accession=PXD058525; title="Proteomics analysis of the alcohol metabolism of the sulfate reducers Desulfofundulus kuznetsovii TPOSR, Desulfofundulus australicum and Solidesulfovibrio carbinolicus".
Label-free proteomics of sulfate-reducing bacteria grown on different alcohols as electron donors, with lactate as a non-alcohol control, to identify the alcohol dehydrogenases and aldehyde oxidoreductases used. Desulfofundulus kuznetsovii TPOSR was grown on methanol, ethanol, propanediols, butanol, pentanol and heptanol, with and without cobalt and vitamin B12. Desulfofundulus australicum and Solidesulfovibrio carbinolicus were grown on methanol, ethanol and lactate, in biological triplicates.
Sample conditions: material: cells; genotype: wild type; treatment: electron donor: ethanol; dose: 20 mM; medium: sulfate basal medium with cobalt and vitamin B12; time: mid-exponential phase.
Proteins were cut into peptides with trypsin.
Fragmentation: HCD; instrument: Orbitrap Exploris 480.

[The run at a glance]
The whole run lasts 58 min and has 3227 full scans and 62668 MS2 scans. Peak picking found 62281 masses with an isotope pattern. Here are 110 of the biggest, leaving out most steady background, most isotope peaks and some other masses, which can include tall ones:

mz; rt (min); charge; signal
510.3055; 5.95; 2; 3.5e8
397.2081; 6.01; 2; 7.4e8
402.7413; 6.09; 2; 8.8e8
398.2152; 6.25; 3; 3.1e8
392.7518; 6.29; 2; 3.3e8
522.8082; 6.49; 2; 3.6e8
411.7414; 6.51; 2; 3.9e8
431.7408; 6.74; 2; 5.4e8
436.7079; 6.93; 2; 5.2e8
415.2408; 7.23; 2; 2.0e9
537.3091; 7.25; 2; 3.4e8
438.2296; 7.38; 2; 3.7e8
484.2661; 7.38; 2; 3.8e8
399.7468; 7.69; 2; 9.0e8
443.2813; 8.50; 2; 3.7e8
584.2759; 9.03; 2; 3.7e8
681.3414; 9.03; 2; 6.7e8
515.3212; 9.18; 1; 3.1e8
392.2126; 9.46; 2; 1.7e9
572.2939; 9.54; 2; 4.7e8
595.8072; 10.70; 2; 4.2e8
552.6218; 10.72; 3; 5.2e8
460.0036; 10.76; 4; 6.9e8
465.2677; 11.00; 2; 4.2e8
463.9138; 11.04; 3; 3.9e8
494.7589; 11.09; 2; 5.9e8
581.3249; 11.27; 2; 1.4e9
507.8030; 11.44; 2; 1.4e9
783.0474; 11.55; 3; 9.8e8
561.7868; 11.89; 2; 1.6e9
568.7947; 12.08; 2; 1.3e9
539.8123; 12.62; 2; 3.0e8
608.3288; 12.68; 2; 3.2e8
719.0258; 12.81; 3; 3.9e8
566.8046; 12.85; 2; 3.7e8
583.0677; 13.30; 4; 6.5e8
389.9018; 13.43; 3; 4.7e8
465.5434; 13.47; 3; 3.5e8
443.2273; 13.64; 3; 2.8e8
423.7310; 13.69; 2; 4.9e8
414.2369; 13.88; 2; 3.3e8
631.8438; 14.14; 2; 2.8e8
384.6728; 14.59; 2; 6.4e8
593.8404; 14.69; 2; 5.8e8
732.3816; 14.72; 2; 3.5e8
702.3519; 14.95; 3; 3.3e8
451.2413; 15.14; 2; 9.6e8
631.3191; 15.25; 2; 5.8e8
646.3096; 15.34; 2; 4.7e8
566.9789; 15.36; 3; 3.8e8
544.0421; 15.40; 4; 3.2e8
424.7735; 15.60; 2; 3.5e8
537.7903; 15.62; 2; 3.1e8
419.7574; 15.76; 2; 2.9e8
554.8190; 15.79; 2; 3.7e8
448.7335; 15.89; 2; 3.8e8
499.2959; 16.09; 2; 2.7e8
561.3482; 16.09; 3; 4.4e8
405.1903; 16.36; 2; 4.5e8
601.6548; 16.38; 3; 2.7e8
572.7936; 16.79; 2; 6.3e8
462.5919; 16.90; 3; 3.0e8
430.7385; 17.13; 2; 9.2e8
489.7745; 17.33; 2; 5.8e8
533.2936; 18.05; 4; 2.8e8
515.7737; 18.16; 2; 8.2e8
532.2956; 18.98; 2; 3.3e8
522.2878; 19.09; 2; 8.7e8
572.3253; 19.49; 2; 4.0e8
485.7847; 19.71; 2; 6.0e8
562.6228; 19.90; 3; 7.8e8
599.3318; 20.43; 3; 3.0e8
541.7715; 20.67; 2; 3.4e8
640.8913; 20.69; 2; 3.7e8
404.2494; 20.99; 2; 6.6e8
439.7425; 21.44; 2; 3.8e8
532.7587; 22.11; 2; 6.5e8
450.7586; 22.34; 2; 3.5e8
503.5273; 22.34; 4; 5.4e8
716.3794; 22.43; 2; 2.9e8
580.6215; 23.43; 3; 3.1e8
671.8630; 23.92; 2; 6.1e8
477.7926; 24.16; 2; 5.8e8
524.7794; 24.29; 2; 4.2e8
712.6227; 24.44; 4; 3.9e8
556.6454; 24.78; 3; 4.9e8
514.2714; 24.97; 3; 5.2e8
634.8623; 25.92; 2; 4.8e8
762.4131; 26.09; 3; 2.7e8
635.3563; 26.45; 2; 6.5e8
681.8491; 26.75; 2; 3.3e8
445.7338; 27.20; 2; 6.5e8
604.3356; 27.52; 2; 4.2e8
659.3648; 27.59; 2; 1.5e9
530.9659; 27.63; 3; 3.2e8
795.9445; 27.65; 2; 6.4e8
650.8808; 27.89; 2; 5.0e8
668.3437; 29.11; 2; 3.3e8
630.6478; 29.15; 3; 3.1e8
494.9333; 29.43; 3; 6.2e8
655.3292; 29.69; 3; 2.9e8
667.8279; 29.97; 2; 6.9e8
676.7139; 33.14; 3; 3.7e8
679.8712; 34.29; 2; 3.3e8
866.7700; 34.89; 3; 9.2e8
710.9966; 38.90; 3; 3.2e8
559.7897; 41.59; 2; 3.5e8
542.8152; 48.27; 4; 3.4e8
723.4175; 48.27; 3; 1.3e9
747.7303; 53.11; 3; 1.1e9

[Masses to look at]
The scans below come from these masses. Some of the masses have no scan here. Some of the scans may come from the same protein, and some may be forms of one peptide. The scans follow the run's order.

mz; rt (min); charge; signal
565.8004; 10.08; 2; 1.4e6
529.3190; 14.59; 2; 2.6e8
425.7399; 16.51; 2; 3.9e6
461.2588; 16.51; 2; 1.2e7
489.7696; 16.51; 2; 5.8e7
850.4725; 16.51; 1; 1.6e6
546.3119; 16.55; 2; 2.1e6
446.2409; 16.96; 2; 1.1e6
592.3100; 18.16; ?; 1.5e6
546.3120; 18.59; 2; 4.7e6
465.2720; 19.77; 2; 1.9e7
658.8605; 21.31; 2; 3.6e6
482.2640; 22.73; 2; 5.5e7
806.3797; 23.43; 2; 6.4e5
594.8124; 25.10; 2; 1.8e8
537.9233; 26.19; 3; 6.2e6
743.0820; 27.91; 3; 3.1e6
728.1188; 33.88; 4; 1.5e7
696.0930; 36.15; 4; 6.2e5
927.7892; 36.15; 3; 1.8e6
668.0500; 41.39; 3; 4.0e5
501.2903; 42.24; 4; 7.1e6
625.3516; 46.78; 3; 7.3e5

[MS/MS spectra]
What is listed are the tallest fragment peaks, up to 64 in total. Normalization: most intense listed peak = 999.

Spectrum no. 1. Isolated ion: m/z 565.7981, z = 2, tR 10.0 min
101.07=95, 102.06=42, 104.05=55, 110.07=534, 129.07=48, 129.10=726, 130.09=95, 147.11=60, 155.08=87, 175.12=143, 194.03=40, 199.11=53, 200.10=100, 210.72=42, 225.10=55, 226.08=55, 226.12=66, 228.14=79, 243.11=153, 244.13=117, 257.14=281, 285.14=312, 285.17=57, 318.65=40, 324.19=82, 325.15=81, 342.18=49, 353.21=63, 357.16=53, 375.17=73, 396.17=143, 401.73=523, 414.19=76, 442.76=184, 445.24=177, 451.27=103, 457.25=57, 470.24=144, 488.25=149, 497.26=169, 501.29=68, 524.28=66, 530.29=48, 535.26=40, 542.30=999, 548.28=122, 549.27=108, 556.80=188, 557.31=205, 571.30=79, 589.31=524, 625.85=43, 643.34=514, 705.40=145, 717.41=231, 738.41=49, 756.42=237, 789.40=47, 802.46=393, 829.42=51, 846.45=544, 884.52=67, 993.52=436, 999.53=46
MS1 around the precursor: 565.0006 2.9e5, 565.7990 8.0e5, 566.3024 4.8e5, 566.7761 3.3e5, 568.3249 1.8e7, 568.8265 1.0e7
Explained peaks: 104.05 = imm. M; 129.10 = y1-H2O; 130.09 = y1-NH3; 147.11 = y1; 357.16 = b3-H2O; 375.17 = b3; 442.76 = y9++; 445.24 = y5; 470.24 = b4-H2O; 488.25 = b4; 524.28 = y6-H2O; 542.30 = y6; 556.80 = prec-H2O++; 571.30 = b5-H2O; 643.34 = y7; 738.41 = y8-H2O; 756.42 = y8; 884.52 = y9
Rank 1: MDKLTPPGSGK, high
From: tRNA (Adenosine(37)-N6)-threonylcarbamoyltransferase complex dimerization subunit type 1 TsaB (tsaB, A0A4P6I504, Solidesulfovibrio carbinolicus)

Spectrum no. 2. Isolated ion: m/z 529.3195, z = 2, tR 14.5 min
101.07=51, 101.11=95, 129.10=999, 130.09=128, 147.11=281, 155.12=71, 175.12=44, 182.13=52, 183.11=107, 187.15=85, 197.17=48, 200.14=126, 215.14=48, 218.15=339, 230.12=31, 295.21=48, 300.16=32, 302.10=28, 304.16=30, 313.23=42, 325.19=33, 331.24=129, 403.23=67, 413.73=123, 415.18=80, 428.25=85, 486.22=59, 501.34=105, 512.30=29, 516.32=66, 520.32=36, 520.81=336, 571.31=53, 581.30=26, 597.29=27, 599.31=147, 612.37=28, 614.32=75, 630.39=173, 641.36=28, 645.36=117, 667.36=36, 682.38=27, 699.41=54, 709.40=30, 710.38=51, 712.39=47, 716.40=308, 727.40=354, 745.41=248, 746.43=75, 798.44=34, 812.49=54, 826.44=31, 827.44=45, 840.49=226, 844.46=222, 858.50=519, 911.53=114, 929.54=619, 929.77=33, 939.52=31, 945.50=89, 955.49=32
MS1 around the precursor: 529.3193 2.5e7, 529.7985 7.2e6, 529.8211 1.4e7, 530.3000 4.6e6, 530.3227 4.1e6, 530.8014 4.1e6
Explained peaks: 101.11 = a1; 129.10 = y1-H2O; 130.09 = y1-NH3; 147.11 = y1; 182.13 = b2-H2O; 183.11 = b2-NH3; 200.14 = b2; 218.15 = y2; 295.21 = b3-H2O; 300.16 = ALD internal; 302.10 = DEG internal; 313.23 = b3; 331.24 = y3; 415.18 = LDEG internal; 428.25 = b4; 501.34 = y5; 520.32 = prec-H2O++; 520.81 = prec-NH3++; 597.29 = b6-NH3; 612.37 = y6-H2O; 614.32 = b6; 630.39 = y6; 699.41 = a7; 710.38 = b7-NH3; 727.40 = b7; 745.41 = y7; 812.49 = a8; 840.49 = b8; 858.50 = y8; 911.53 = b9; 929.54 = y9
Rank 1: KALDEGLIAK, very high
From: ATP synthase subunit alpha (atpA, A0A4P6HP40, Solidesulfovibrio carbinolicus)
Another precursor seems to contribute: LTQAEIVER (2+), giving 175.12 = y1; 215.14 = b2; 304.16 = y2; 403.23 = y3; 516.32 = y4; 645.36 = y5; 716.40 = y6; 844.46 = y7

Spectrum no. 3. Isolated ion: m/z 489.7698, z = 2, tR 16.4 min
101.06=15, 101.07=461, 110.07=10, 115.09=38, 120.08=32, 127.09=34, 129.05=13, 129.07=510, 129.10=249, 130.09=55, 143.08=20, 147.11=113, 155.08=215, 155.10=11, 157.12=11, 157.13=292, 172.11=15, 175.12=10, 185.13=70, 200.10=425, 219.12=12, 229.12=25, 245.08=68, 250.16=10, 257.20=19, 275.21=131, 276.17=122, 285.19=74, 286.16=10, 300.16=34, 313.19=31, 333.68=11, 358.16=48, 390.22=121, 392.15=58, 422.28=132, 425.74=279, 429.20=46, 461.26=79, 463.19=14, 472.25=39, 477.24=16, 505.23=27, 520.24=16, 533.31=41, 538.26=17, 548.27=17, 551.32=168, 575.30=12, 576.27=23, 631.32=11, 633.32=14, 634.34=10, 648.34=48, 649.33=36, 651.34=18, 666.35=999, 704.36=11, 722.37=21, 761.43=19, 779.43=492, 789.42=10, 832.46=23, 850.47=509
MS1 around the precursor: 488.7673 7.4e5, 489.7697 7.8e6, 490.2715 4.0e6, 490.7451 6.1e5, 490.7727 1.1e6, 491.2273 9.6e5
Explained peaks: 101.07 = a2; 115.09 = AA-CO internal; 120.08 = imm. F; 129.07 = b2; 129.10 = y1-H2O; 130.09 = y1-NH3; 143.08 = AA internal; 147.11 = y1; 157.13 = AI-CO internal; 172.11 = a3; 185.13 = AI internal; 200.10 = b3; 229.12 = ID internal; 245.08 = DE internal; 257.20 = y2-H2O; 275.21 = y2; 276.17 = FK internal; 285.19 = a4; 300.16 = AID internal; 313.19 = b4; 333.68 = y5++; 358.16 = IDE internal; 390.22 = y6++; 392.15 = DEF internal; 422.28 = y3; 425.74 = y7++; 429.20 = AIDE internal; 461.26 = y8++; 505.23 = IDEF internal; 520.24 = DEFK internal; 533.31 = y4-H2O; 551.32 = y4; 648.34 = y5-H2O; 666.35 = y5; 761.43 = y6-H2O; 779.43 = y6; 832.46 = y7-H2O; 850.47 = y7
Rank 1: GAAIDEFKK, very high
From: ATP synthase subunit alpha (atpA, A0A4P6HP40, Solidesulfovibrio carbinolicus)

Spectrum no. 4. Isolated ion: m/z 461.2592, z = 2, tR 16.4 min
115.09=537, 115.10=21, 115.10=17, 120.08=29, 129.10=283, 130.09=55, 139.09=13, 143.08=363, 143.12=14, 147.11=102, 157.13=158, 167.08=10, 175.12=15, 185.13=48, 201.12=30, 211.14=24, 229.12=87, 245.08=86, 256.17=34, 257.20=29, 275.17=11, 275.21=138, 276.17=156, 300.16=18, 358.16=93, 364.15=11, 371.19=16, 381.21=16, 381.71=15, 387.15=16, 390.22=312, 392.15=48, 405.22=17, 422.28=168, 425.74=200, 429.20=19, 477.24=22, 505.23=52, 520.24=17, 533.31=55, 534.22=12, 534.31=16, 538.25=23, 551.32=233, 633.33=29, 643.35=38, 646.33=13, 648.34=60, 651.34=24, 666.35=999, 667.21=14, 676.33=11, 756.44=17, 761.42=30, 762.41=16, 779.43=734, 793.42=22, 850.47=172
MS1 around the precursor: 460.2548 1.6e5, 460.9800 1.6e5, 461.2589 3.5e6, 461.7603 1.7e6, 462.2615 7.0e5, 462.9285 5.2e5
Relative to scan 3, the neutral mass is about 57.02 Da lighter. The two peak together, so the shorter may have broken off the longer in the ion source. Shared peaks include that scan's y2, y3, y4, y5, y6, y6++, y7 and y7++. Shifted by that mass: scan 3's b3 to 143.08 (b2 here), b4 to 256.17 (b3 here).
Explained peaks: 115.09 = a2; 120.08 = imm. F; 129.10 = y1-H2O; 130.09 = y1-NH3; 143.08 = b2; 147.11 = y1; 157.13 = AI-CO internal; 185.13 = AI internal; 201.12 = ID-CO internal; 229.12 = ID internal; 245.08 = DE internal; 256.17 = b3; 257.20 = y2-H2O; 275.21 = y2; 276.17 = FK internal; 300.16 = AID internal; 358.16 = IDE internal; 371.19 = b4; 381.21 = y6-H2O++; 381.71 = y6-NH3++; 390.22 = y6++; 392.15 = DEF internal; 405.22 = EFK internal; 422.28 = y3; 425.74 = y7++; 429.20 = AIDE internal; 505.23 = IDEF internal; 520.24 = DEFK internal; 533.31 = y4-H2O; 551.32 = y4; 648.34 = y5-H2O; 666.35 = y5; 761.42 = y6-H2O; 762.41 = y6-NH3; 779.43 = y6; 850.47 = y7
Rank 1: AAIDEFKK, very high
From: ATP synthase subunit alpha (atpA, A0A4P6HP40, Solidesulfovibrio carbinolicus)

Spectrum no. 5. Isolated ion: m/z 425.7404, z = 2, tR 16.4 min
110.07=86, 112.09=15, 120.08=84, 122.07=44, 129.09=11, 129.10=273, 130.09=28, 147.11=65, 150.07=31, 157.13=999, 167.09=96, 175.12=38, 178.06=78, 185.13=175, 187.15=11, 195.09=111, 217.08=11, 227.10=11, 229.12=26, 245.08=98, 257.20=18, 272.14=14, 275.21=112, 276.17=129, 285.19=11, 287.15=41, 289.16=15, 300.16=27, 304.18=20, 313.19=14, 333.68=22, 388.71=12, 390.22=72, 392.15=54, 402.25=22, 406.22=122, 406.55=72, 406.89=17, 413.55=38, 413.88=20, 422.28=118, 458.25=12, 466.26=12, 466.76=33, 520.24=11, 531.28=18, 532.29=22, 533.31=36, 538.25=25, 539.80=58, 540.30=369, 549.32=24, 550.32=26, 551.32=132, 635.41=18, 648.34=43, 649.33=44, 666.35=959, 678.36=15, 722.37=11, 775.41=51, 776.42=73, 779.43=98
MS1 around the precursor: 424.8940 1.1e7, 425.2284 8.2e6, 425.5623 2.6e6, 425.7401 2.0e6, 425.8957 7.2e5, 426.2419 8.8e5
Compared with scan 4, the neutral mass is about 71.04 Da lighter. The two peak together, so the shorter may have broken off the longer in the ion source. Recurring here: that scan's y1, y2, y3, y4, y5, y6 and y6++. Moved by the same mass: that scan's b3 to 185.13 (b2 here), b4 to 300.16 (b3 here).
Explained peaks: 120.08 = imm. F; 129.10 = y1-H2O; 130.09 = y1-NH3; 147.11 = y1; 157.13 = a2; 185.13 = b2; 217.08 = DE-CO internal; 229.12 = ID internal; 245.08 = DE internal; 257.20 = y2-H2O; 275.21 = y2; 276.17 = FK internal; 300.16 = b3; 333.68 = y5++; 390.22 = y6++; 392.15 = DEF internal; 422.28 = y3; 520.24 = DEFK internal; 533.31 = y4-H2O; 551.32 = y4; 648.34 = y5-H2O; 649.33 = y5-NH3; 666.35 = y5; 779.43 = y6
Rank 1: AIDEFKK, very high
From: ATP synthase subunit alpha (atpA, A0A4P6HP40, Solidesulfovibrio carbinolicus)

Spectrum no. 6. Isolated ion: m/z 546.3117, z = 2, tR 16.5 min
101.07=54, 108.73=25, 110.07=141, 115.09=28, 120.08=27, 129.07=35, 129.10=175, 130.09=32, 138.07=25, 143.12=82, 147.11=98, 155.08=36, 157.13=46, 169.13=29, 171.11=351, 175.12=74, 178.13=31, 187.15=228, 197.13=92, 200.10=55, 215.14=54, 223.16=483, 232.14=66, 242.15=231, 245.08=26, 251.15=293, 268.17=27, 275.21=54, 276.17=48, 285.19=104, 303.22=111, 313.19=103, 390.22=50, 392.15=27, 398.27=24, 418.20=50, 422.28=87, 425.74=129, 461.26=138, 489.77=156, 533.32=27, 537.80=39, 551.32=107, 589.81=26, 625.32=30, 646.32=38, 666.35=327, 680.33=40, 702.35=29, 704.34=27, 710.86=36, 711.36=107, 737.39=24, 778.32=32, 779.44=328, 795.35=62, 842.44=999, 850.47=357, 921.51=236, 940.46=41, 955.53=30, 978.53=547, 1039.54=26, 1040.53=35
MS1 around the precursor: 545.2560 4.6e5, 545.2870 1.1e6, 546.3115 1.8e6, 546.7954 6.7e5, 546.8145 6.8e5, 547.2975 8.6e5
Relative to scan 3, the neutral mass is about 113.08 Da heavier. Recurring here: scan 3's y3, y4, y5, y6, y6++, y7, y7++ and y8++. Shifted by that mass: scan 3's b2 to 242.15 (b3 here), b3 to 313.19 (b4 here).
Explained peaks: 101.07 = GA-CO internal; 120.08 = imm. F; 129.07 = GA internal; 129.10 = y1-H2O; 130.09 = y1-NH3; 143.12 = a2; 147.11 = y1; 171.11 = b2; 200.10 = GAA internal; 242.15 = b3; 245.08 = DE internal; 275.21 = y2; 276.17 = FK internal; 285.19 = a4; 313.19 = b4; 390.22 = y6++; 392.15 = DEF internal; 422.28 = y3; 425.74 = y7++; 461.26 = y8++; 489.77 = y9++; 533.32 = y4-H2O; 537.80 = prec-NH3++; 551.32 = y4; 666.35 = y5; 779.44 = y6; 850.47 = y7; 921.51 = y8; 978.53 = y9
Rank 1: LGAAIDEFKK, very high
From: ATP synthase subunit alpha (atpA, A0A4P6HP40, Solidesulfovibrio carbinolicus)
Another precursor seems to contribute: HIPVLDADGR (2+), giving 175.12 = y1; 232.14 = y2; 251.15 = b2; 418.20 = y4; 646.32 = y6; 842.44 = y8; 955.53 = y9

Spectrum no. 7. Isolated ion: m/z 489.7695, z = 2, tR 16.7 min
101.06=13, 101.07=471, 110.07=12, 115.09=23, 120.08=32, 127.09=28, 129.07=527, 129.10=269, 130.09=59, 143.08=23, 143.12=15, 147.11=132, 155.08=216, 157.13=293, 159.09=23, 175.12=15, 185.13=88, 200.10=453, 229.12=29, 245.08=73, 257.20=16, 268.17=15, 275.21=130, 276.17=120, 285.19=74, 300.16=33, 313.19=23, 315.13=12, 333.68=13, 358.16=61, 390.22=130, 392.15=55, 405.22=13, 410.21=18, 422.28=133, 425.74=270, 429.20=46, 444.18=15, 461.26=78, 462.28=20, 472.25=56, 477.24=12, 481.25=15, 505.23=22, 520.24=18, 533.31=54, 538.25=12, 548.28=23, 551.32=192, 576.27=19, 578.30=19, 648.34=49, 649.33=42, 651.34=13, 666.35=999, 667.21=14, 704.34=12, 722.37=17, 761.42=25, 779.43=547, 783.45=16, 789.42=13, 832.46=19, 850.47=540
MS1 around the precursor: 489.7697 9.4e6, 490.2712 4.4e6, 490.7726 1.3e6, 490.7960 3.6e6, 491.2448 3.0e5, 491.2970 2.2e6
Same precursor as scan 3 and at about the same time. The peaks in common include that scan's y4, y5, y5++, y6, y6++, y7, y7++ and y8++.
Explained peaks: 101.07 = a2; 115.09 = AA-CO internal; 120.08 = imm. F; 129.07 = b2; 129.10 = y1-H2O; 130.09 = y1-NH3; 143.08 = AA internal; 147.11 = y1; 157.13 = AI-CO internal; 185.13 = AI internal; 200.10 = b3; 229.12 = ID internal; 245.08 = DE internal; 257.20 = y2-H2O; 275.21 = y2; 276.17 = FK internal; 285.19 = a4; 300.16 = AID internal; 313.19 = b4; 333.68 = y5++; 358.16 = IDE internal; 390.22 = y6++; 392.15 = DEF internal; 405.22 = EFK internal; 410.21 = b5-H2O; 422.28 = y3; 425.74 = y7++; 429.20 = AIDE internal; 461.26 = y8++; 505.23 = IDEF internal; 520.24 = DEFK internal; 533.31 = y4-H2O; 551.32 = y4; 648.34 = y5-H2O; 666.35 = y5; 761.42 = y6-H2O; 779.43 = y6; 832.46 = y7-H2O; 850.47 = y7
Rank 1: GAAIDEFKK, very high
From: ATP synthase subunit alpha (atpA, A0A4P6HP40, Solidesulfovibrio carbinolicus)

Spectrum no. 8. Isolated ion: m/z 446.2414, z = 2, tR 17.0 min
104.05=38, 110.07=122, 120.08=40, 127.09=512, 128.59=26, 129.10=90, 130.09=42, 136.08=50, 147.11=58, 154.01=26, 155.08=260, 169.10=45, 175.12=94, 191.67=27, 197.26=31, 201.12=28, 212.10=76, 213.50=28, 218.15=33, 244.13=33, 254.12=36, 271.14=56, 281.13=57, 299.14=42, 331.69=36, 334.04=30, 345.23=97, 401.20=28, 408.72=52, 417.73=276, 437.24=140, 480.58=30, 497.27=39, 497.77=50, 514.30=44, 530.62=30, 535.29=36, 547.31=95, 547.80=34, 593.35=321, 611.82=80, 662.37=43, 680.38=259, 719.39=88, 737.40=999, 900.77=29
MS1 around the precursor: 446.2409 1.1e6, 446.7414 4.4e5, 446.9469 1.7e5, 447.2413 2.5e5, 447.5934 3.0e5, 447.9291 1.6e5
Explained peaks: 120.08 = imm. F; 127.09 = a2; 155.08 = b2; 175.12 = y1; 212.10 = b3; 271.14 = a4; 281.13 = b4-H2O; 299.14 = b4; 331.69 = y6-H2O++; 345.23 = y3; 408.72 = y8-H2O++; 417.73 = y8++; 437.24 = prec-H2O++; 593.35 = y5; 680.38 = y6; 719.39 = y7-H2O; 737.40 = y7
Rank 1: GPGSFTGIR, high or GPGSFTGLR, very low
From: tRNA (Adenosine(37)-N6)-threonylcarbamoyltransferase complex dimerization subunit type 1 TsaB (tsaB, A0A4P6I504, Solidesulfovibrio carbinolicus)

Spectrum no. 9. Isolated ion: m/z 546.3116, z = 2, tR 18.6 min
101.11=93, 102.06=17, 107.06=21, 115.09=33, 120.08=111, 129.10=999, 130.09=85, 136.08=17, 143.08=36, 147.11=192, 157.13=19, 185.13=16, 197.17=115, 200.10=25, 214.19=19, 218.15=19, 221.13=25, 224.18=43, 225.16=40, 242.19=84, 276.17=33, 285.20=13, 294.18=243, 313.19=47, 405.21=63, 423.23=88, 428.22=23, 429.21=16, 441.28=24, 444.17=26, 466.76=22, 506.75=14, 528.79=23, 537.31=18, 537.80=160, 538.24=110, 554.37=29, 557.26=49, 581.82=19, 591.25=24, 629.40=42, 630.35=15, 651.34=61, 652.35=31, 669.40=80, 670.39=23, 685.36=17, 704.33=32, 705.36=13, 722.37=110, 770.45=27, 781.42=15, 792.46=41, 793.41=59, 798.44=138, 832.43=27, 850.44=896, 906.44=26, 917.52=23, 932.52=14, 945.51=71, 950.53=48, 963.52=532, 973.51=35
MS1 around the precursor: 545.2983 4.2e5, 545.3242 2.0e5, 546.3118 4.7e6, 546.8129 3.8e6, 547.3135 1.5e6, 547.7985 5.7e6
Explained peaks: 101.11 = a1; 102.06 = imm. E; 115.09 = AA-CO internal; 120.08 = imm. F; 129.10 = y1-H2O; 130.09 = y1-NH3; 143.08 = AA internal; 147.11 = y1; 157.13 = AI-CO internal; 185.13 = AI internal; 200.10 = GAA internal; 214.19 = a2; 224.18 = b2-H2O; 225.16 = b2-NH3; 242.19 = b2; 276.17 = y2-H2O; 294.18 = y2; 313.19 = LGAA internal; 405.21 = y3-H2O; 423.23 = y3; 441.28 = b5; 537.31 = prec-H2O++; 537.80 = prec-NH3++; 554.37 = b6; 651.34 = y5; 669.40 = b7; 722.37 = y6; 770.45 = a8; 781.42 = b8-NH3; 793.41 = y7; 798.44 = b8; 832.43 = y8-H2O; 850.44 = y8; 945.51 = b9; 963.52 = y9
Rank 1: KLGAAIDEFK, very high
From: ATP synthase subunit alpha (atpA, A0A4P6HP40, Solidesulfovibrio carbinolicus)

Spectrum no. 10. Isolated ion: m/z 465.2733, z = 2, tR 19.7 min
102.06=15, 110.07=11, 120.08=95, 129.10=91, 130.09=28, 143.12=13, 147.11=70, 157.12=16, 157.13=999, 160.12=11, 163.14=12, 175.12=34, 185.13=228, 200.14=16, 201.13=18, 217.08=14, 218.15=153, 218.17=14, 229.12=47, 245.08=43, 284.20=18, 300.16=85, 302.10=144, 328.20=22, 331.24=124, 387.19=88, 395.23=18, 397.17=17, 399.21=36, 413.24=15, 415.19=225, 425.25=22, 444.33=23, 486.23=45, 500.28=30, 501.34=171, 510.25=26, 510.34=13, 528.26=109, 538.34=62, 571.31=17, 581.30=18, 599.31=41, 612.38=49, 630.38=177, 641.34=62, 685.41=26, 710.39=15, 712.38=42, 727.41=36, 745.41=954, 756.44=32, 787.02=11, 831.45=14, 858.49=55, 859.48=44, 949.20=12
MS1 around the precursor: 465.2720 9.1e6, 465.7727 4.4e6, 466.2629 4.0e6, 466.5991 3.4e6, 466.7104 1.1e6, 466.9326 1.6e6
Compared with scan 2, this peptide measures about 128.09 Da lighter. Recurring here: that scan's y1, y2, y3, y5, y6, y7 and y8. Shifted by that mass: scan 2's b3 to 185.13 (b2 here), b4 to 300.16 (b3 here), b6 to 486.23 (b5 here), b7 to 599.31 (b6 here).
Explained peaks: 102.06 = imm. E; 129.10 = y1-H2O; 130.09 = y1-NH3; 147.11 = y1; 157.13 = a2; 185.13 = b2; 200.14 = y2-H2O; 201.13 = y2-NH3; 217.08 = DE-CO internal; 218.15 = y2; 229.12 = LD internal; 245.08 = DE internal; 284.20 = GLI internal; 300.16 = b3; 302.10 = DEG internal; 331.24 = y3; 413.24 = EGLI internal; 415.19 = LDEG internal; 444.33 = y4; 486.23 = b5; 501.34 = y5; 571.31 = a6; 581.30 = b6-H2O; 599.31 = b6; 612.38 = y6-H2O; 630.38 = y6; 727.41 = y7-H2O; 745.41 = y7; 858.49 = y8
Rank 1: ALDEGLIAK, very high
From: ATP synthase subunit alpha (atpA, A0A4P6HP40, Solidesulfovibrio carbinolicus)
Another precursor seems to contribute: KGAAPLFALESHR (3+), giving 175.12 = y1; 328.20 = b4; 399.21 = y3; 425.25 = b5; 538.34 = b6; 641.34 = y5; 712.38 = y6; 756.44 = b8

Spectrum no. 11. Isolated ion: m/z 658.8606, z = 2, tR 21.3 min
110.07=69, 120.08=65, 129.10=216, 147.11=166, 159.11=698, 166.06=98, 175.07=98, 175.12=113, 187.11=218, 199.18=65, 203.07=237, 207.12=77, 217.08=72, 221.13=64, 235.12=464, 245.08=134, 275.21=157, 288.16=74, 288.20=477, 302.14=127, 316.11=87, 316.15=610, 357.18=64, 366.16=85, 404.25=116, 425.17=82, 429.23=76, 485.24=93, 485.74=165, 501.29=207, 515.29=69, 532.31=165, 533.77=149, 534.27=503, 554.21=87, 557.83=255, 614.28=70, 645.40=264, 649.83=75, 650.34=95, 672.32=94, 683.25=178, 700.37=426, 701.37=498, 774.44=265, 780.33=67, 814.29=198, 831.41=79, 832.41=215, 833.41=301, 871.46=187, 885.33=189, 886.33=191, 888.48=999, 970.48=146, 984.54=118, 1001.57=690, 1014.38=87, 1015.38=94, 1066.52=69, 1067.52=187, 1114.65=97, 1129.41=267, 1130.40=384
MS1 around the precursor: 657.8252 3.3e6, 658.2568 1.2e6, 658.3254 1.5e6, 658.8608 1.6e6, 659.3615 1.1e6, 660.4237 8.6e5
Explained peaks: 129.10 = y1-H2O; 147.11 = y1; 175.07 = a2; 203.07 = b2; 275.21 = y2; 288.16 = a3; 316.15 = b3; 357.18 = LNE internal; 404.25 = y3; 429.23 = b4; 485.24 = NEIQ internal; 501.29 = y8++; 515.29 = y4-NH3; 532.31 = y4; 557.83 = y9++; 645.40 = y5; 650.34 = prec-NH3++; 672.32 = b6; 774.44 = y6; 871.46 = y7-NH3; 888.48 = y7; 984.54 = y8-NH3; 1001.57 = y8; 1114.65 = y9
Rank 1: SDILNEIQEKK, very high
From: ATP synthase subunit alpha (atpA, A0A4P6HP40, Solidesulfovibrio carbinolicus)

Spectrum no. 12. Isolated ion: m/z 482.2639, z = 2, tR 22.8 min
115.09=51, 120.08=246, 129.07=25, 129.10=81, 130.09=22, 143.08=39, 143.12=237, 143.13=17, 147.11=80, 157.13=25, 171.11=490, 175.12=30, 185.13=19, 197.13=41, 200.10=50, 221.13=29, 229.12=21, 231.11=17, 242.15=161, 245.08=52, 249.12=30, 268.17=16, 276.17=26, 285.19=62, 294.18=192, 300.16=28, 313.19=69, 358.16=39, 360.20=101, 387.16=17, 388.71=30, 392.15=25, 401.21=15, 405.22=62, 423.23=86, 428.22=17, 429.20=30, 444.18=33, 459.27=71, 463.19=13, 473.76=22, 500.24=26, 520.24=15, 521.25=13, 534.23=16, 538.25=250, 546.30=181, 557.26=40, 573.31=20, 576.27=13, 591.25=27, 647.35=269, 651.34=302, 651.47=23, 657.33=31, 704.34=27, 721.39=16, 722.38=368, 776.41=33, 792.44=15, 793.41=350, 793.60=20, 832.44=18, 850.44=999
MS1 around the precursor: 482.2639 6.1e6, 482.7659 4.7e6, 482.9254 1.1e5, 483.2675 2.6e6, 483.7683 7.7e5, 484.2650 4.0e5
Against scan 9, this peptide measures about 128.10 Da lighter. Shared peaks include that scan's y1, y2, y3, y5, y6, y7 and y8. Shifted by that mass: that scan's b5 to 313.19 (b4 here).
Explained peaks: 115.09 = AA-CO internal; 120.08 = imm. F; 129.07 = GA internal; 129.10 = y1-H2O; 130.09 = y1-NH3; 143.08 = AA internal; 143.12 = a2; 147.11 = y1; 157.13 = AI-CO internal; 171.11 = b2; 185.13 = AI internal; 200.10 = GAA internal; 229.12 = ID internal; 242.15 = b3; 245.08 = DE internal; 276.17 = y2-H2O; 285.19 = a4; 294.18 = y2; 300.16 = AID internal; 313.19 = b4; 358.16 = IDE internal; 392.15 = DEF internal; 405.22 = y3-H2O; 423.23 = y3; 429.20 = AIDE internal; 538.25 = y4; 651.34 = y5; 722.38 = y6; 793.41 = y7; 850.44 = y8
Rank 1: LGAAIDEFK, very high
From: ATP synthase subunit alpha (atpA, A0A4P6HP40, Solidesulfovibrio carbinolicus)

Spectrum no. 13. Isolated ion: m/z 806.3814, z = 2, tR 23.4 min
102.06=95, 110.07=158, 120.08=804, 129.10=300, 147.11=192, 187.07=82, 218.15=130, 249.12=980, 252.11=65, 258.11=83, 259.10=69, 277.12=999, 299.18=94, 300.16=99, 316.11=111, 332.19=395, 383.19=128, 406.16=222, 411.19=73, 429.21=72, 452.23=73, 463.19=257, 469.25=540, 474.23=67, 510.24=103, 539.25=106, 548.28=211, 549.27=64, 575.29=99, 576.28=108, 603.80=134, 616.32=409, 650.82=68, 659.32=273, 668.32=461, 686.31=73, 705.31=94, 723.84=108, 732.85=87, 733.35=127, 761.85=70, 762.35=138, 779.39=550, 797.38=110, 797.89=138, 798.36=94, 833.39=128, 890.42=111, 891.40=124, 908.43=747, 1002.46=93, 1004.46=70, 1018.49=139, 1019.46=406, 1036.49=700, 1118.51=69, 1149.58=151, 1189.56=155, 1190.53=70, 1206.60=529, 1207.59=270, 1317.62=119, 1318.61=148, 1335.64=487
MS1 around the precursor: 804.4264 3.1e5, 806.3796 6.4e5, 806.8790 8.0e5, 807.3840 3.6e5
Explained peaks: 102.06 = imm. E; 110.07 = imm. H; 120.08 = imm. F; 129.10 = y1-H2O; 147.11 = y1; 187.07 = EG internal; 218.15 = y2; 249.12 = a2; 252.11 = HN internal; 258.11 = QE internal; 259.10 = EE internal; 277.12 = b2; 299.18 = GLQ internal; 300.16 = EGL internal; 316.11 = EEG internal; 332.19 = y3; 406.16 = b3; 452.23 = y4-NH3; 463.19 = b4; 469.25 = y4; 510.24 = y8-NH3++; 575.29 = y9++; 603.80 = y10++; 616.32 = y5; 659.32 = y11-H2O++; 668.32 = y11++; 686.31 = b6-H2O; 723.84 = y12-H2O++; 732.85 = y12++; 733.35 = y12++ 13C; 779.39 = y6; 797.38 = prec-H2O++; 797.89 = prec-H2O++ 13C; 890.42 = y7-H2O; 908.43 = y7; 1018.49 = y8-H2O; 1019.46 = y8-NH3; 1036.49 = y8; 1149.58 = y9; 1206.60 = y10; 1318.61 = y11-NH3; 1335.64 = y11
Rank 1: FEEGLQEYFHNAK, very high
From: ATP synthase subunit alpha (atpA, A0A4P6HP40, Solidesulfovibrio carbinolicus)

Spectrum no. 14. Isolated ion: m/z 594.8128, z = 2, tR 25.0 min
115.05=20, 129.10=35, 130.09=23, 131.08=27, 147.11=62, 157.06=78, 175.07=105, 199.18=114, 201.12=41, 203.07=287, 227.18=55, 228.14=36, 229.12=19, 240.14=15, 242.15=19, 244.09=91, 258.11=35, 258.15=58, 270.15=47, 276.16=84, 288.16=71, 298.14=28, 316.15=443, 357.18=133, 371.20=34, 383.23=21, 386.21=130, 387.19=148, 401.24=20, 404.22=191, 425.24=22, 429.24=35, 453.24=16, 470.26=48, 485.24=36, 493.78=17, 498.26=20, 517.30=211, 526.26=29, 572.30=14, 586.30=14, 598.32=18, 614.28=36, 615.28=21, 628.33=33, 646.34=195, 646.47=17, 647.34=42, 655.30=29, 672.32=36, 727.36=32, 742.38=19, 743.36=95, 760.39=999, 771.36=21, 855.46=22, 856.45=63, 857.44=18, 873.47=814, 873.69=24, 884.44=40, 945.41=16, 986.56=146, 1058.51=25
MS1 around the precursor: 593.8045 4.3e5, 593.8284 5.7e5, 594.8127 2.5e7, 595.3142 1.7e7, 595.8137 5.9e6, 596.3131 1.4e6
Relative to scan 11, the neutral mass is about 128.10 Da lighter. Shared peaks include scan 11's b2, b3, b4, b6 and y1. Moved by the same mass: scan 11's y3 to 276.16 (y2 here), y4 to 404.22 (y3 here), y5 to 517.30 (y4 here), y6 to 646.34 (y5 here), y7 to 760.39 (y6 here).
Explained peaks: 129.10 = y1-H2O; 130.09 = y1-NH3; 147.11 = y1; 175.07 = a2; 199.18 = IL-CO internal; 201.12 = DI-CO internal; 203.07 = b2; 227.18 = IL internal; 228.14 = LN internal; 229.12 = DI internal; 242.15 = IQ internal; 244.09 = NE internal; 258.11 = QE internal; 258.15 = y2-H2O; 276.16 = y2; 288.16 = a3; 298.14 = b3-H2O; 316.15 = b3; 357.18 = LNE internal; 371.20 = EIQ internal; 386.21 = y3-H2O; 387.19 = y3-NH3; 401.24 = a4; 404.22 = y3; 429.24 = b4; 470.26 = ILNE internal; 485.24 = NEIQ internal; 493.78 = y8++; 517.30 = y4; 526.26 = b5-NH3; 586.30 = prec-NH3++; 628.33 = y5-H2O; 646.34 = y5; 655.30 = b6-NH3; 672.32 = b6; 742.38 = y6-H2O; 743.36 = y6-NH3; 760.39 = y6; 855.46 = y7-H2O; 856.45 = y7-NH3; 873.47 = y7; 986.56 = y8
Rank 1: SDILNEIQEK, very high
From: ATP synthase subunit alpha (atpA, A0A4P6HP40, Solidesulfovibrio carbinolicus)

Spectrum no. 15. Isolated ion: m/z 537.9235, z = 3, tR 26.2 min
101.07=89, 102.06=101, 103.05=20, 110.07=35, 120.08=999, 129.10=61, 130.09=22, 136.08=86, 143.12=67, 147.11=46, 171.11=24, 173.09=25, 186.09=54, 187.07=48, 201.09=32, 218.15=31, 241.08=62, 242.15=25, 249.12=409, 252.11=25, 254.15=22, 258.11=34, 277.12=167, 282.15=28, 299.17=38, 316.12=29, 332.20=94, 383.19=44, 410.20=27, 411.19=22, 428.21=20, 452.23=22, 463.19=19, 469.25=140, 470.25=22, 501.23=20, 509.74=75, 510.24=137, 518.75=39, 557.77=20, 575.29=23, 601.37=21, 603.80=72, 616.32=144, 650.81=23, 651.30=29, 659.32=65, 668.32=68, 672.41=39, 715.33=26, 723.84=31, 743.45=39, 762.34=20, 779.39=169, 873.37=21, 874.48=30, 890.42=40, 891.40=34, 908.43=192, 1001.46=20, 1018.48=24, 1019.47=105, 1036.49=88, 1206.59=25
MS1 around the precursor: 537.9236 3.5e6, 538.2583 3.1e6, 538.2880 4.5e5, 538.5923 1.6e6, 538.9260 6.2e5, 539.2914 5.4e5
The same neutral mass as scan 13, at another charge, but 3 min later. The peaks in common include that scan's y5, y6, y7, y8, y9++, y10, y10++ and y11++.
Explained peaks: 101.07 = imm. Q; 102.06 = imm. E; 110.07 = imm. H; 120.08 = imm. F; 129.10 = y1-H2O; 130.09 = y1-NH3; 136.08 = imm. Y; 143.12 = GL-CO internal; 147.11 = y1; 171.11 = GL internal; 187.07 = EG internal; 218.15 = y2; 242.15 = LQ internal; 249.12 = a2; 252.11 = HN internal; 258.11 = QE internal; 277.12 = b2; 299.17 = GLQ internal; 316.12 = EEG internal; 332.20 = y3; 428.21 = EGLQ internal; 452.23 = y4-NH3; 463.19 = b4; 469.25 = y4; 509.74 = y8-H2O++; 510.24 = y8-NH3++; 518.75 = y8++; 575.29 = y9++; 603.80 = y10++; 616.32 = y5; 659.32 = y11-H2O++; 668.32 = y11++; 723.84 = y12-H2O++; 779.39 = y6; 890.42 = y7-H2O; 891.40 = y7-NH3; 908.43 = y7; 1018.48 = y8-H2O; 1019.47 = y8-NH3; 1036.49 = y8; 1206.59 = y10
Rank 1: FEEGLQEYFHNAK, very high
From: ATP synthase subunit alpha (atpA, A0A4P6HP40, Solidesulfovibrio carbinolicus)

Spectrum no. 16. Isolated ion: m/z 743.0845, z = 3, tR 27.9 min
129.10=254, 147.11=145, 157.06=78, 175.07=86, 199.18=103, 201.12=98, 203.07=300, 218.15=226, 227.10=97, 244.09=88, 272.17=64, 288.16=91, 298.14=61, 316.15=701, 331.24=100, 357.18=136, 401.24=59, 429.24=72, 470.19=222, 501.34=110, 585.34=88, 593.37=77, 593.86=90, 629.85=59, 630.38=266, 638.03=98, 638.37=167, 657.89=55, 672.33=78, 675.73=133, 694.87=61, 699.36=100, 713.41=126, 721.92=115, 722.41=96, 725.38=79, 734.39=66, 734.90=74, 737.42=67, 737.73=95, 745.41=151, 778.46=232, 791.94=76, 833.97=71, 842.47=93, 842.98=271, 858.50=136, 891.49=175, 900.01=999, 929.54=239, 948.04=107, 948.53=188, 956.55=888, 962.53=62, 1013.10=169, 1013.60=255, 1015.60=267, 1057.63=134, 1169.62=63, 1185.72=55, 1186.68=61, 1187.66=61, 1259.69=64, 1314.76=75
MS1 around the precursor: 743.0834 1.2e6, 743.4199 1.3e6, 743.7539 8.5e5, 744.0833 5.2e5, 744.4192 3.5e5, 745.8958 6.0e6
Against scan 11, this peptide measures about 910.53 Da heavier. Shared peaks include that scan's b2, b3, b4, b6 and y1. Moved by the same mass, divided by the ion's charge: that scan's y2 to 1185.72 (y11 here), y3 to 1314.76 (y12 here), y8++ to 956.55 (y17++ here), y9++ to 1013.10 (y18++ here).
Explained peaks: 129.10 = y1-H2O; 147.11 = y1; 175.07 = a2; 201.12 = y2-NH3; 203.07 = b2; 218.15 = y2; 244.09 = NE internal; 288.16 = a3; 298.14 = b3-H2O; 316.15 = b3; 331.24 = y3; 357.18 = LNE internal; 401.24 = a4; 429.24 = b4; 501.34 = y5; 593.37 = y11++; 630.38 = y6; 638.03 = y17+++; 638.37 = y17+++ 13C; 657.89 = y12++; 672.33 = b6; 675.73 = y18+++; 721.92 = y13++; 745.41 = y7; 778.46 = y14++; 833.97 = y15-H2O++; 842.98 = y15++; 858.50 = y8; 891.49 = y16-NH3++; 900.01 = y16++; 929.54 = y9; 948.04 = y17-NH3++; 948.53 = y17-NH3++ 13C; 956.55 = y17++; 1013.10 = y18++; 1013.60 = y18++ 13C; 1057.63 = y10; 1185.72 = y11; 1314.76 = y12
Rank 1: SDILNEIQEKKALDEGLIAK, very high
From: ATP synthase subunit alpha (atpA, A0A4P6HP40, Solidesulfovibrio carbinolicus)

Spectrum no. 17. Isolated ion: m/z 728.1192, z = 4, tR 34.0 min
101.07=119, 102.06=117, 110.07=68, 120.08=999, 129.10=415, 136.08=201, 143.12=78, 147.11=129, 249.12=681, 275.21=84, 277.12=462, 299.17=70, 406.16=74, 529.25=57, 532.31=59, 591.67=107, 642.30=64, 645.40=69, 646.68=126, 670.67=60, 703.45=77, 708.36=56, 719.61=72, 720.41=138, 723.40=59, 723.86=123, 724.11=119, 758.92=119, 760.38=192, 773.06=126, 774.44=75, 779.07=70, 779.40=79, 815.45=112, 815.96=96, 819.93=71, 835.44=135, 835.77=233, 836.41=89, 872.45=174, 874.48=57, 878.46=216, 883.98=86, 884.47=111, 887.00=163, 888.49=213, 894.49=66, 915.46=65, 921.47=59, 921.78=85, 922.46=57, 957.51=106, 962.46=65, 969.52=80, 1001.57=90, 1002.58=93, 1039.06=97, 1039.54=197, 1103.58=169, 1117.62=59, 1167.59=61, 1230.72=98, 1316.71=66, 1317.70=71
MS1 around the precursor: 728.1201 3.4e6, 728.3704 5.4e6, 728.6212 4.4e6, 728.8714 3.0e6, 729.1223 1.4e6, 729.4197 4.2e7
Against scan 15, this peptide measures about 1297.70 Da heavier. Recurring here: that scan's b2 and y1. Moved by the same mass, divided by the ion's charge: scan 15's y8++ to 1167.59 (y19++ here).
Explained peaks: 101.07 = imm. Q; 102.06 = imm. E; 110.07 = imm. H; 120.08 = imm. F; 129.10 = y1-H2O; 136.08 = imm. Y; 147.11 = y1; 249.12 = a2; 275.21 = y2; 277.12 = b2; 299.17 = GLQ internal; 406.16 = b3; 532.31 = y4; 645.40 = y5; 723.86 = prec-NH3++++; 724.11 = prec-NH3++++ 13C; 774.44 = y6; 815.45 = y14++; 835.44 = y21+++; 835.77 = y21+++ 13C; 878.46 = y22+++; 883.98 = y15++; 888.49 = y7; 921.47 = y23+++; 921.78 = b23+++; 957.51 = y16++; 1001.57 = y8; 1039.06 = y17++; 1103.58 = y18++; 1167.59 = y19++; 1316.71 = y11
Rank 1: FEEGLQEYFHNAKSDILNEIQEKK, very high
From: ATP synthase subunit alpha (atpA, A0A4P6HP40, Solidesulfovibrio carbinolicus)

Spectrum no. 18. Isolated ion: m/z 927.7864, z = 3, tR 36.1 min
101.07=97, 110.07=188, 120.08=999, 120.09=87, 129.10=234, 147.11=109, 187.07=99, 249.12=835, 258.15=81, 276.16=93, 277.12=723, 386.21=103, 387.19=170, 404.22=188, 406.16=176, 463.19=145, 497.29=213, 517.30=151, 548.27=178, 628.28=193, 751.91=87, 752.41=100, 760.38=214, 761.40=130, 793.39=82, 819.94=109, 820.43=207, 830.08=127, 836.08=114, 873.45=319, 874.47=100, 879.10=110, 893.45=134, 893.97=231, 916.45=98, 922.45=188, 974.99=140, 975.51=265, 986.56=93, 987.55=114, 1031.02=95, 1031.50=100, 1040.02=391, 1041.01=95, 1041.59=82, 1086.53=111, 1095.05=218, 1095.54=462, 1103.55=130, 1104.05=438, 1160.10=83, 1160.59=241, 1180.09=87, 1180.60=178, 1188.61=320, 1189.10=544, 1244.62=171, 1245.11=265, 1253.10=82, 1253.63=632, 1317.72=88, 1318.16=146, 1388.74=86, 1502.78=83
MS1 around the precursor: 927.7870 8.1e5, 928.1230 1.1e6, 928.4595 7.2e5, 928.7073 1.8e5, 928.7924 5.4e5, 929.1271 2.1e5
Against scan 17, this peptide measures about 128.11 Da lighter. Shared peaks include scan 17's b2, b3 and y1. Shifted by that mass, divided by the ion's charge: scan 17's y7 to 760.38 (y6 here), y8 to 873.45 (y7 here), y11 to 1188.61 (y10 here), y15++ to 819.94 (y14++ here), y16++ to 893.45 (y15++ here).
Explained peaks: 101.07 = imm. Q; 110.07 = imm. H; 120.08 = imm. F; 129.10 = y1-H2O; 147.11 = y1; 187.07 = EG internal; 249.12 = a2; 258.15 = y2-H2O; 276.16 = y2; 277.12 = b2; 386.21 = y3-H2O; 387.19 = y3-NH3; 404.22 = y3; 406.16 = b3; 463.19 = b4; 517.30 = y4; 760.38 = y6; 819.94 = y14++; 820.43 = y14++ 13C; 873.45 = y7; 893.45 = y15++; 974.99 = y16++; 986.56 = y8; 1031.02 = y17-NH3++; 1095.05 = y18-NH3++; 1103.55 = y18++; 1160.10 = y19++; 1180.09 = y20-NH3++; 1180.60 = y20-NH3++ 13C; 1188.61 = y10; 1244.62 = y21-NH3++; 1245.11 = b21-NH3++; 1253.10 = y21++; 1253.63 = b21++
Rank 1: FEEGLQEYFHNAKSDILNEIQEK, very high
From: ATP synthase subunit alpha (atpA, A0A4P6HP40, Solidesulfovibrio carbinolicus)

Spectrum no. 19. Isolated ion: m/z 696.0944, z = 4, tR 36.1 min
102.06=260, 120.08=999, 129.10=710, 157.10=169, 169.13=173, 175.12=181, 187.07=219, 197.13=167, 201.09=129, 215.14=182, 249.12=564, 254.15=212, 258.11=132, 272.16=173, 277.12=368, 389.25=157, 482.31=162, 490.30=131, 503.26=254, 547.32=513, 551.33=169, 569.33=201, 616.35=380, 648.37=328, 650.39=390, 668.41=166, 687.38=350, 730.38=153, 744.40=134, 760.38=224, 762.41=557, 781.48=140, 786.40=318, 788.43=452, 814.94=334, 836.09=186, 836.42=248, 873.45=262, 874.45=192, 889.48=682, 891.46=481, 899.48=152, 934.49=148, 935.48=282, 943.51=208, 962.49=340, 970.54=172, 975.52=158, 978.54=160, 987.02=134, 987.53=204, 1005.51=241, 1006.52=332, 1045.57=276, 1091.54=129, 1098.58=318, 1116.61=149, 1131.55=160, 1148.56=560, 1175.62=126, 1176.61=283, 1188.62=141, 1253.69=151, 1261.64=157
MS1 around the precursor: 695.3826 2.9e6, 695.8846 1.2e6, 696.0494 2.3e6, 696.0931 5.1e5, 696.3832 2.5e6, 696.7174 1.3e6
Same neutral mass as scan 18, in a different charge state and at about the same time. Shared peaks include scan 18's b2, y6, y7 and y10.
Explained peaks: 102.06 = imm. E; 120.08 = imm. F; 129.10 = y1-H2O; 249.12 = a2; 277.12 = b2; 760.38 = y6; 873.45 = y7; 1188.62 = y10
Rank 1: FEEGLQEYFHNAKSDILNEIQEK, low
From: ATP synthase subunit alpha (atpA, A0A4P6HP40, Solidesulfovibrio carbinolicus), if the peptide is right
Another precursor seems to contribute: TKGEAAVEIAAGVTTALEQAR (3+), giving 175.12 = y1; 503.26 = y4; 687.38 = y6; 786.40 = b8; 788.43 = y7; 899.48 = b9; 1098.58 = b12; 1116.61 = y11

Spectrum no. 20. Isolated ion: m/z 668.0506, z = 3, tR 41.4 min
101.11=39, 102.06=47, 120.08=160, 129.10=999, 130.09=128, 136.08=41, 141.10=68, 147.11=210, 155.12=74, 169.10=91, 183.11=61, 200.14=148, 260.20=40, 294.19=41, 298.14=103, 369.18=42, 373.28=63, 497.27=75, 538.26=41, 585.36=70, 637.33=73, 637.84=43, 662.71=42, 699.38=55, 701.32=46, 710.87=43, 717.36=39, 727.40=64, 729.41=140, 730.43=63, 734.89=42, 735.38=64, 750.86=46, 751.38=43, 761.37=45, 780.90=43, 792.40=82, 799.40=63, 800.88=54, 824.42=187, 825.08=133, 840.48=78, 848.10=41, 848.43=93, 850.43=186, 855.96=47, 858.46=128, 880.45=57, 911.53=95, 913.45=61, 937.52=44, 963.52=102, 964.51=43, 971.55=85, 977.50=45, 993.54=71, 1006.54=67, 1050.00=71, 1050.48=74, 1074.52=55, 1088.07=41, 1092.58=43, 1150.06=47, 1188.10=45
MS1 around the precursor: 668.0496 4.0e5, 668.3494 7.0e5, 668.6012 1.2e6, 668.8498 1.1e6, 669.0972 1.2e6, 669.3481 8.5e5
Relative to scan 9, the neutral mass is about 910.52 Da heavier. Recurring here: that scan's y1, y2, y8 and y9.
Explained peaks: 101.11 = a1; 102.06 = imm. E; 120.08 = imm. F; 129.10 = y1-H2O; 130.09 = y1-NH3; 147.11 = y1; 183.11 = b2-NH3; 200.14 = b2; 294.19 = y2; 538.26 = y4; 727.40 = b7; 840.48 = b8; 850.43 = y8; 911.53 = b9; 937.52 = y18++; 963.52 = y9
Rank 1: KALDEGLIAKLGAAIDEFK, very high
From: ATP synthase subunit alpha (atpA, A0A4P6HP40, Solidesulfovibrio carbinolicus)

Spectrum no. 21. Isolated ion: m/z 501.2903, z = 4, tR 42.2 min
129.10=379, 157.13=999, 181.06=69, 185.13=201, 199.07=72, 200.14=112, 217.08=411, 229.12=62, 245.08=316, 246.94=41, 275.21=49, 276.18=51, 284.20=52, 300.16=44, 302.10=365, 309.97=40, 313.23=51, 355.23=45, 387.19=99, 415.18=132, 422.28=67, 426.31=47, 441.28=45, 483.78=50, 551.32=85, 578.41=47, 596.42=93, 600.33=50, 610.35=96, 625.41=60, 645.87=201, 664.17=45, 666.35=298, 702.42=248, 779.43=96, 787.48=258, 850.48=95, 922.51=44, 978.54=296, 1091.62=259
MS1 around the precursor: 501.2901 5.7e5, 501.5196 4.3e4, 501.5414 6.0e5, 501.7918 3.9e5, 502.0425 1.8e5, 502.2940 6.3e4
Compared with scan 6, this peptide measures about 910.52 Da heavier. Shared peaks include that scan's y2, y3, y4, y5, y6, y7 and y9.
Explained peaks: 129.10 = y1-H2O; 157.13 = a2; 185.13 = b2; 200.14 = AK internal; 217.08 = DE-CO internal; 229.12 = LD internal; 245.08 = DE internal; 275.21 = y2; 284.20 = GLI internal; 300.16 = b3; 302.10 = DEG internal; 313.23 = IAK internal; 355.23 = GLIA internal; 415.18 = LDEG internal; 422.28 = y3; 426.31 = LIAK internal; 551.32 = y4; 610.35 = y11++; 645.87 = y12++; 666.35 = y5; 702.42 = y13++; 779.43 = y6; 787.48 = y15++; 850.48 = y7; 978.54 = y9; 1091.62 = y10
Rank 1: ALDEGLIAKLGAAIDEFKK, very high
From: ATP synthase subunit alpha (atpA, A0A4P6HP40, Solidesulfovibrio carbinolicus)

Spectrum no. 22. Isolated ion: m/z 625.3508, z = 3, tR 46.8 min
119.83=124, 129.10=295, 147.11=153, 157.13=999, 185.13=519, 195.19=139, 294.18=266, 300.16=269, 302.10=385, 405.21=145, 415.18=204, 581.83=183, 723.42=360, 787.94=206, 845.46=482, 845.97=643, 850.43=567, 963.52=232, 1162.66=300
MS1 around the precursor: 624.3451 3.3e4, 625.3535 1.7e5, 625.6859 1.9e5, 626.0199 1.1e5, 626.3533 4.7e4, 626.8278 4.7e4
Compared with scan 20, this peptide measures about 128.10 Da lighter. Shared peaks include that scan's y1, y2, y8 and y9.
Explained peaks: 129.10 = y1-H2O; 147.11 = y1; 157.13 = a2; 185.13 = b2; 294.18 = y2; 300.16 = b3; 302.10 = DEG internal; 405.21 = y3-H2O; 415.18 = LDEG internal; 581.83 = y11++; 723.42 = y14++; 787.94 = y15++; 845.46 = y16++; 845.97 = y16++ 13C; 850.43 = y8; 963.52 = y9; 1162.66 = y11
Rank 1: ALDEGLIAKLGAAIDEFK, high
From: ATP synthase subunit alpha (atpA, A0A4P6HP40, Solidesulfovibrio carbinolicus)

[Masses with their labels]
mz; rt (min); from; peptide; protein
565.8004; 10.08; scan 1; MDKLTPPGSGK; tsaB
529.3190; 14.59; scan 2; KALDEGLIAK; atpA
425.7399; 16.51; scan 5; AIDEFKK; atpA
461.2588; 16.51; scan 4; AAIDEFKK; atpA
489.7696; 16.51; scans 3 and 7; GAAIDEFKK; atpA
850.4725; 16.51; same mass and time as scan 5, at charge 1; AIDEFKK; atpA
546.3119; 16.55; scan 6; LGAAIDEFKK; atpA
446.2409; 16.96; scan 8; GPGSFTGIR; tsaB
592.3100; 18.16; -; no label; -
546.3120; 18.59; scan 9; KLGAAIDEFK; atpA
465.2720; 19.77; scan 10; ALDEGLIAK; atpA
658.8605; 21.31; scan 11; SDILNEIQEKK; atpA
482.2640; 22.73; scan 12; LGAAIDEFK; atpA
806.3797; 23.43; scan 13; FEEGLQEYFHNAK; atpA
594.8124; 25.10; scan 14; SDILNEIQEK; atpA
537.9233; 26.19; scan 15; FEEGLQEYFHNAK; atpA
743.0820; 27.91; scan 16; SDILNEIQEKKALDEGLIAK; atpA
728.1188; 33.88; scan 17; FEEGLQEYFHNAKSDILNEIQEKK; atpA
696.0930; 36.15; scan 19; FEEGLQEYFHNAKSDILNEIQEK (uncertain); atpA, if the peptide is right
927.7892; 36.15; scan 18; FEEGLQEYFHNAKSDILNEIQEK; atpA
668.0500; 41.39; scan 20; KALDEGLIAKLGAAIDEFK; atpA
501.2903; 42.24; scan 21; ALDEGLIAKLGAAIDEFKK; atpA
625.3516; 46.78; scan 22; ALDEGLIAKLGAAIDEFK; atpA

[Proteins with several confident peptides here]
- Scans 1 and 8: 2 peptides of tRNA (Adenosine(37)-N6)-threonylcarbamoyltransferase complex dimerization subunit type 1 TsaB (tsaB, A0A4P6I504, Solidesulfovibrio carbinolicus). These scans cover residues 1-11 and 74-82 of its 256 residues.
- Scans 2, 3, 4, 5, 6, 7, 9, 10, 11, 12, 13, 14, 15, 16, 17, 18, 20, 21 and 22: 17 peptides of ATP synthase subunit alpha (atpA, A0A4P6HP40, Solidesulfovibrio carbinolicus). These scans cover residues 456-498 of its 502 residues. Scan 19 may belong here too.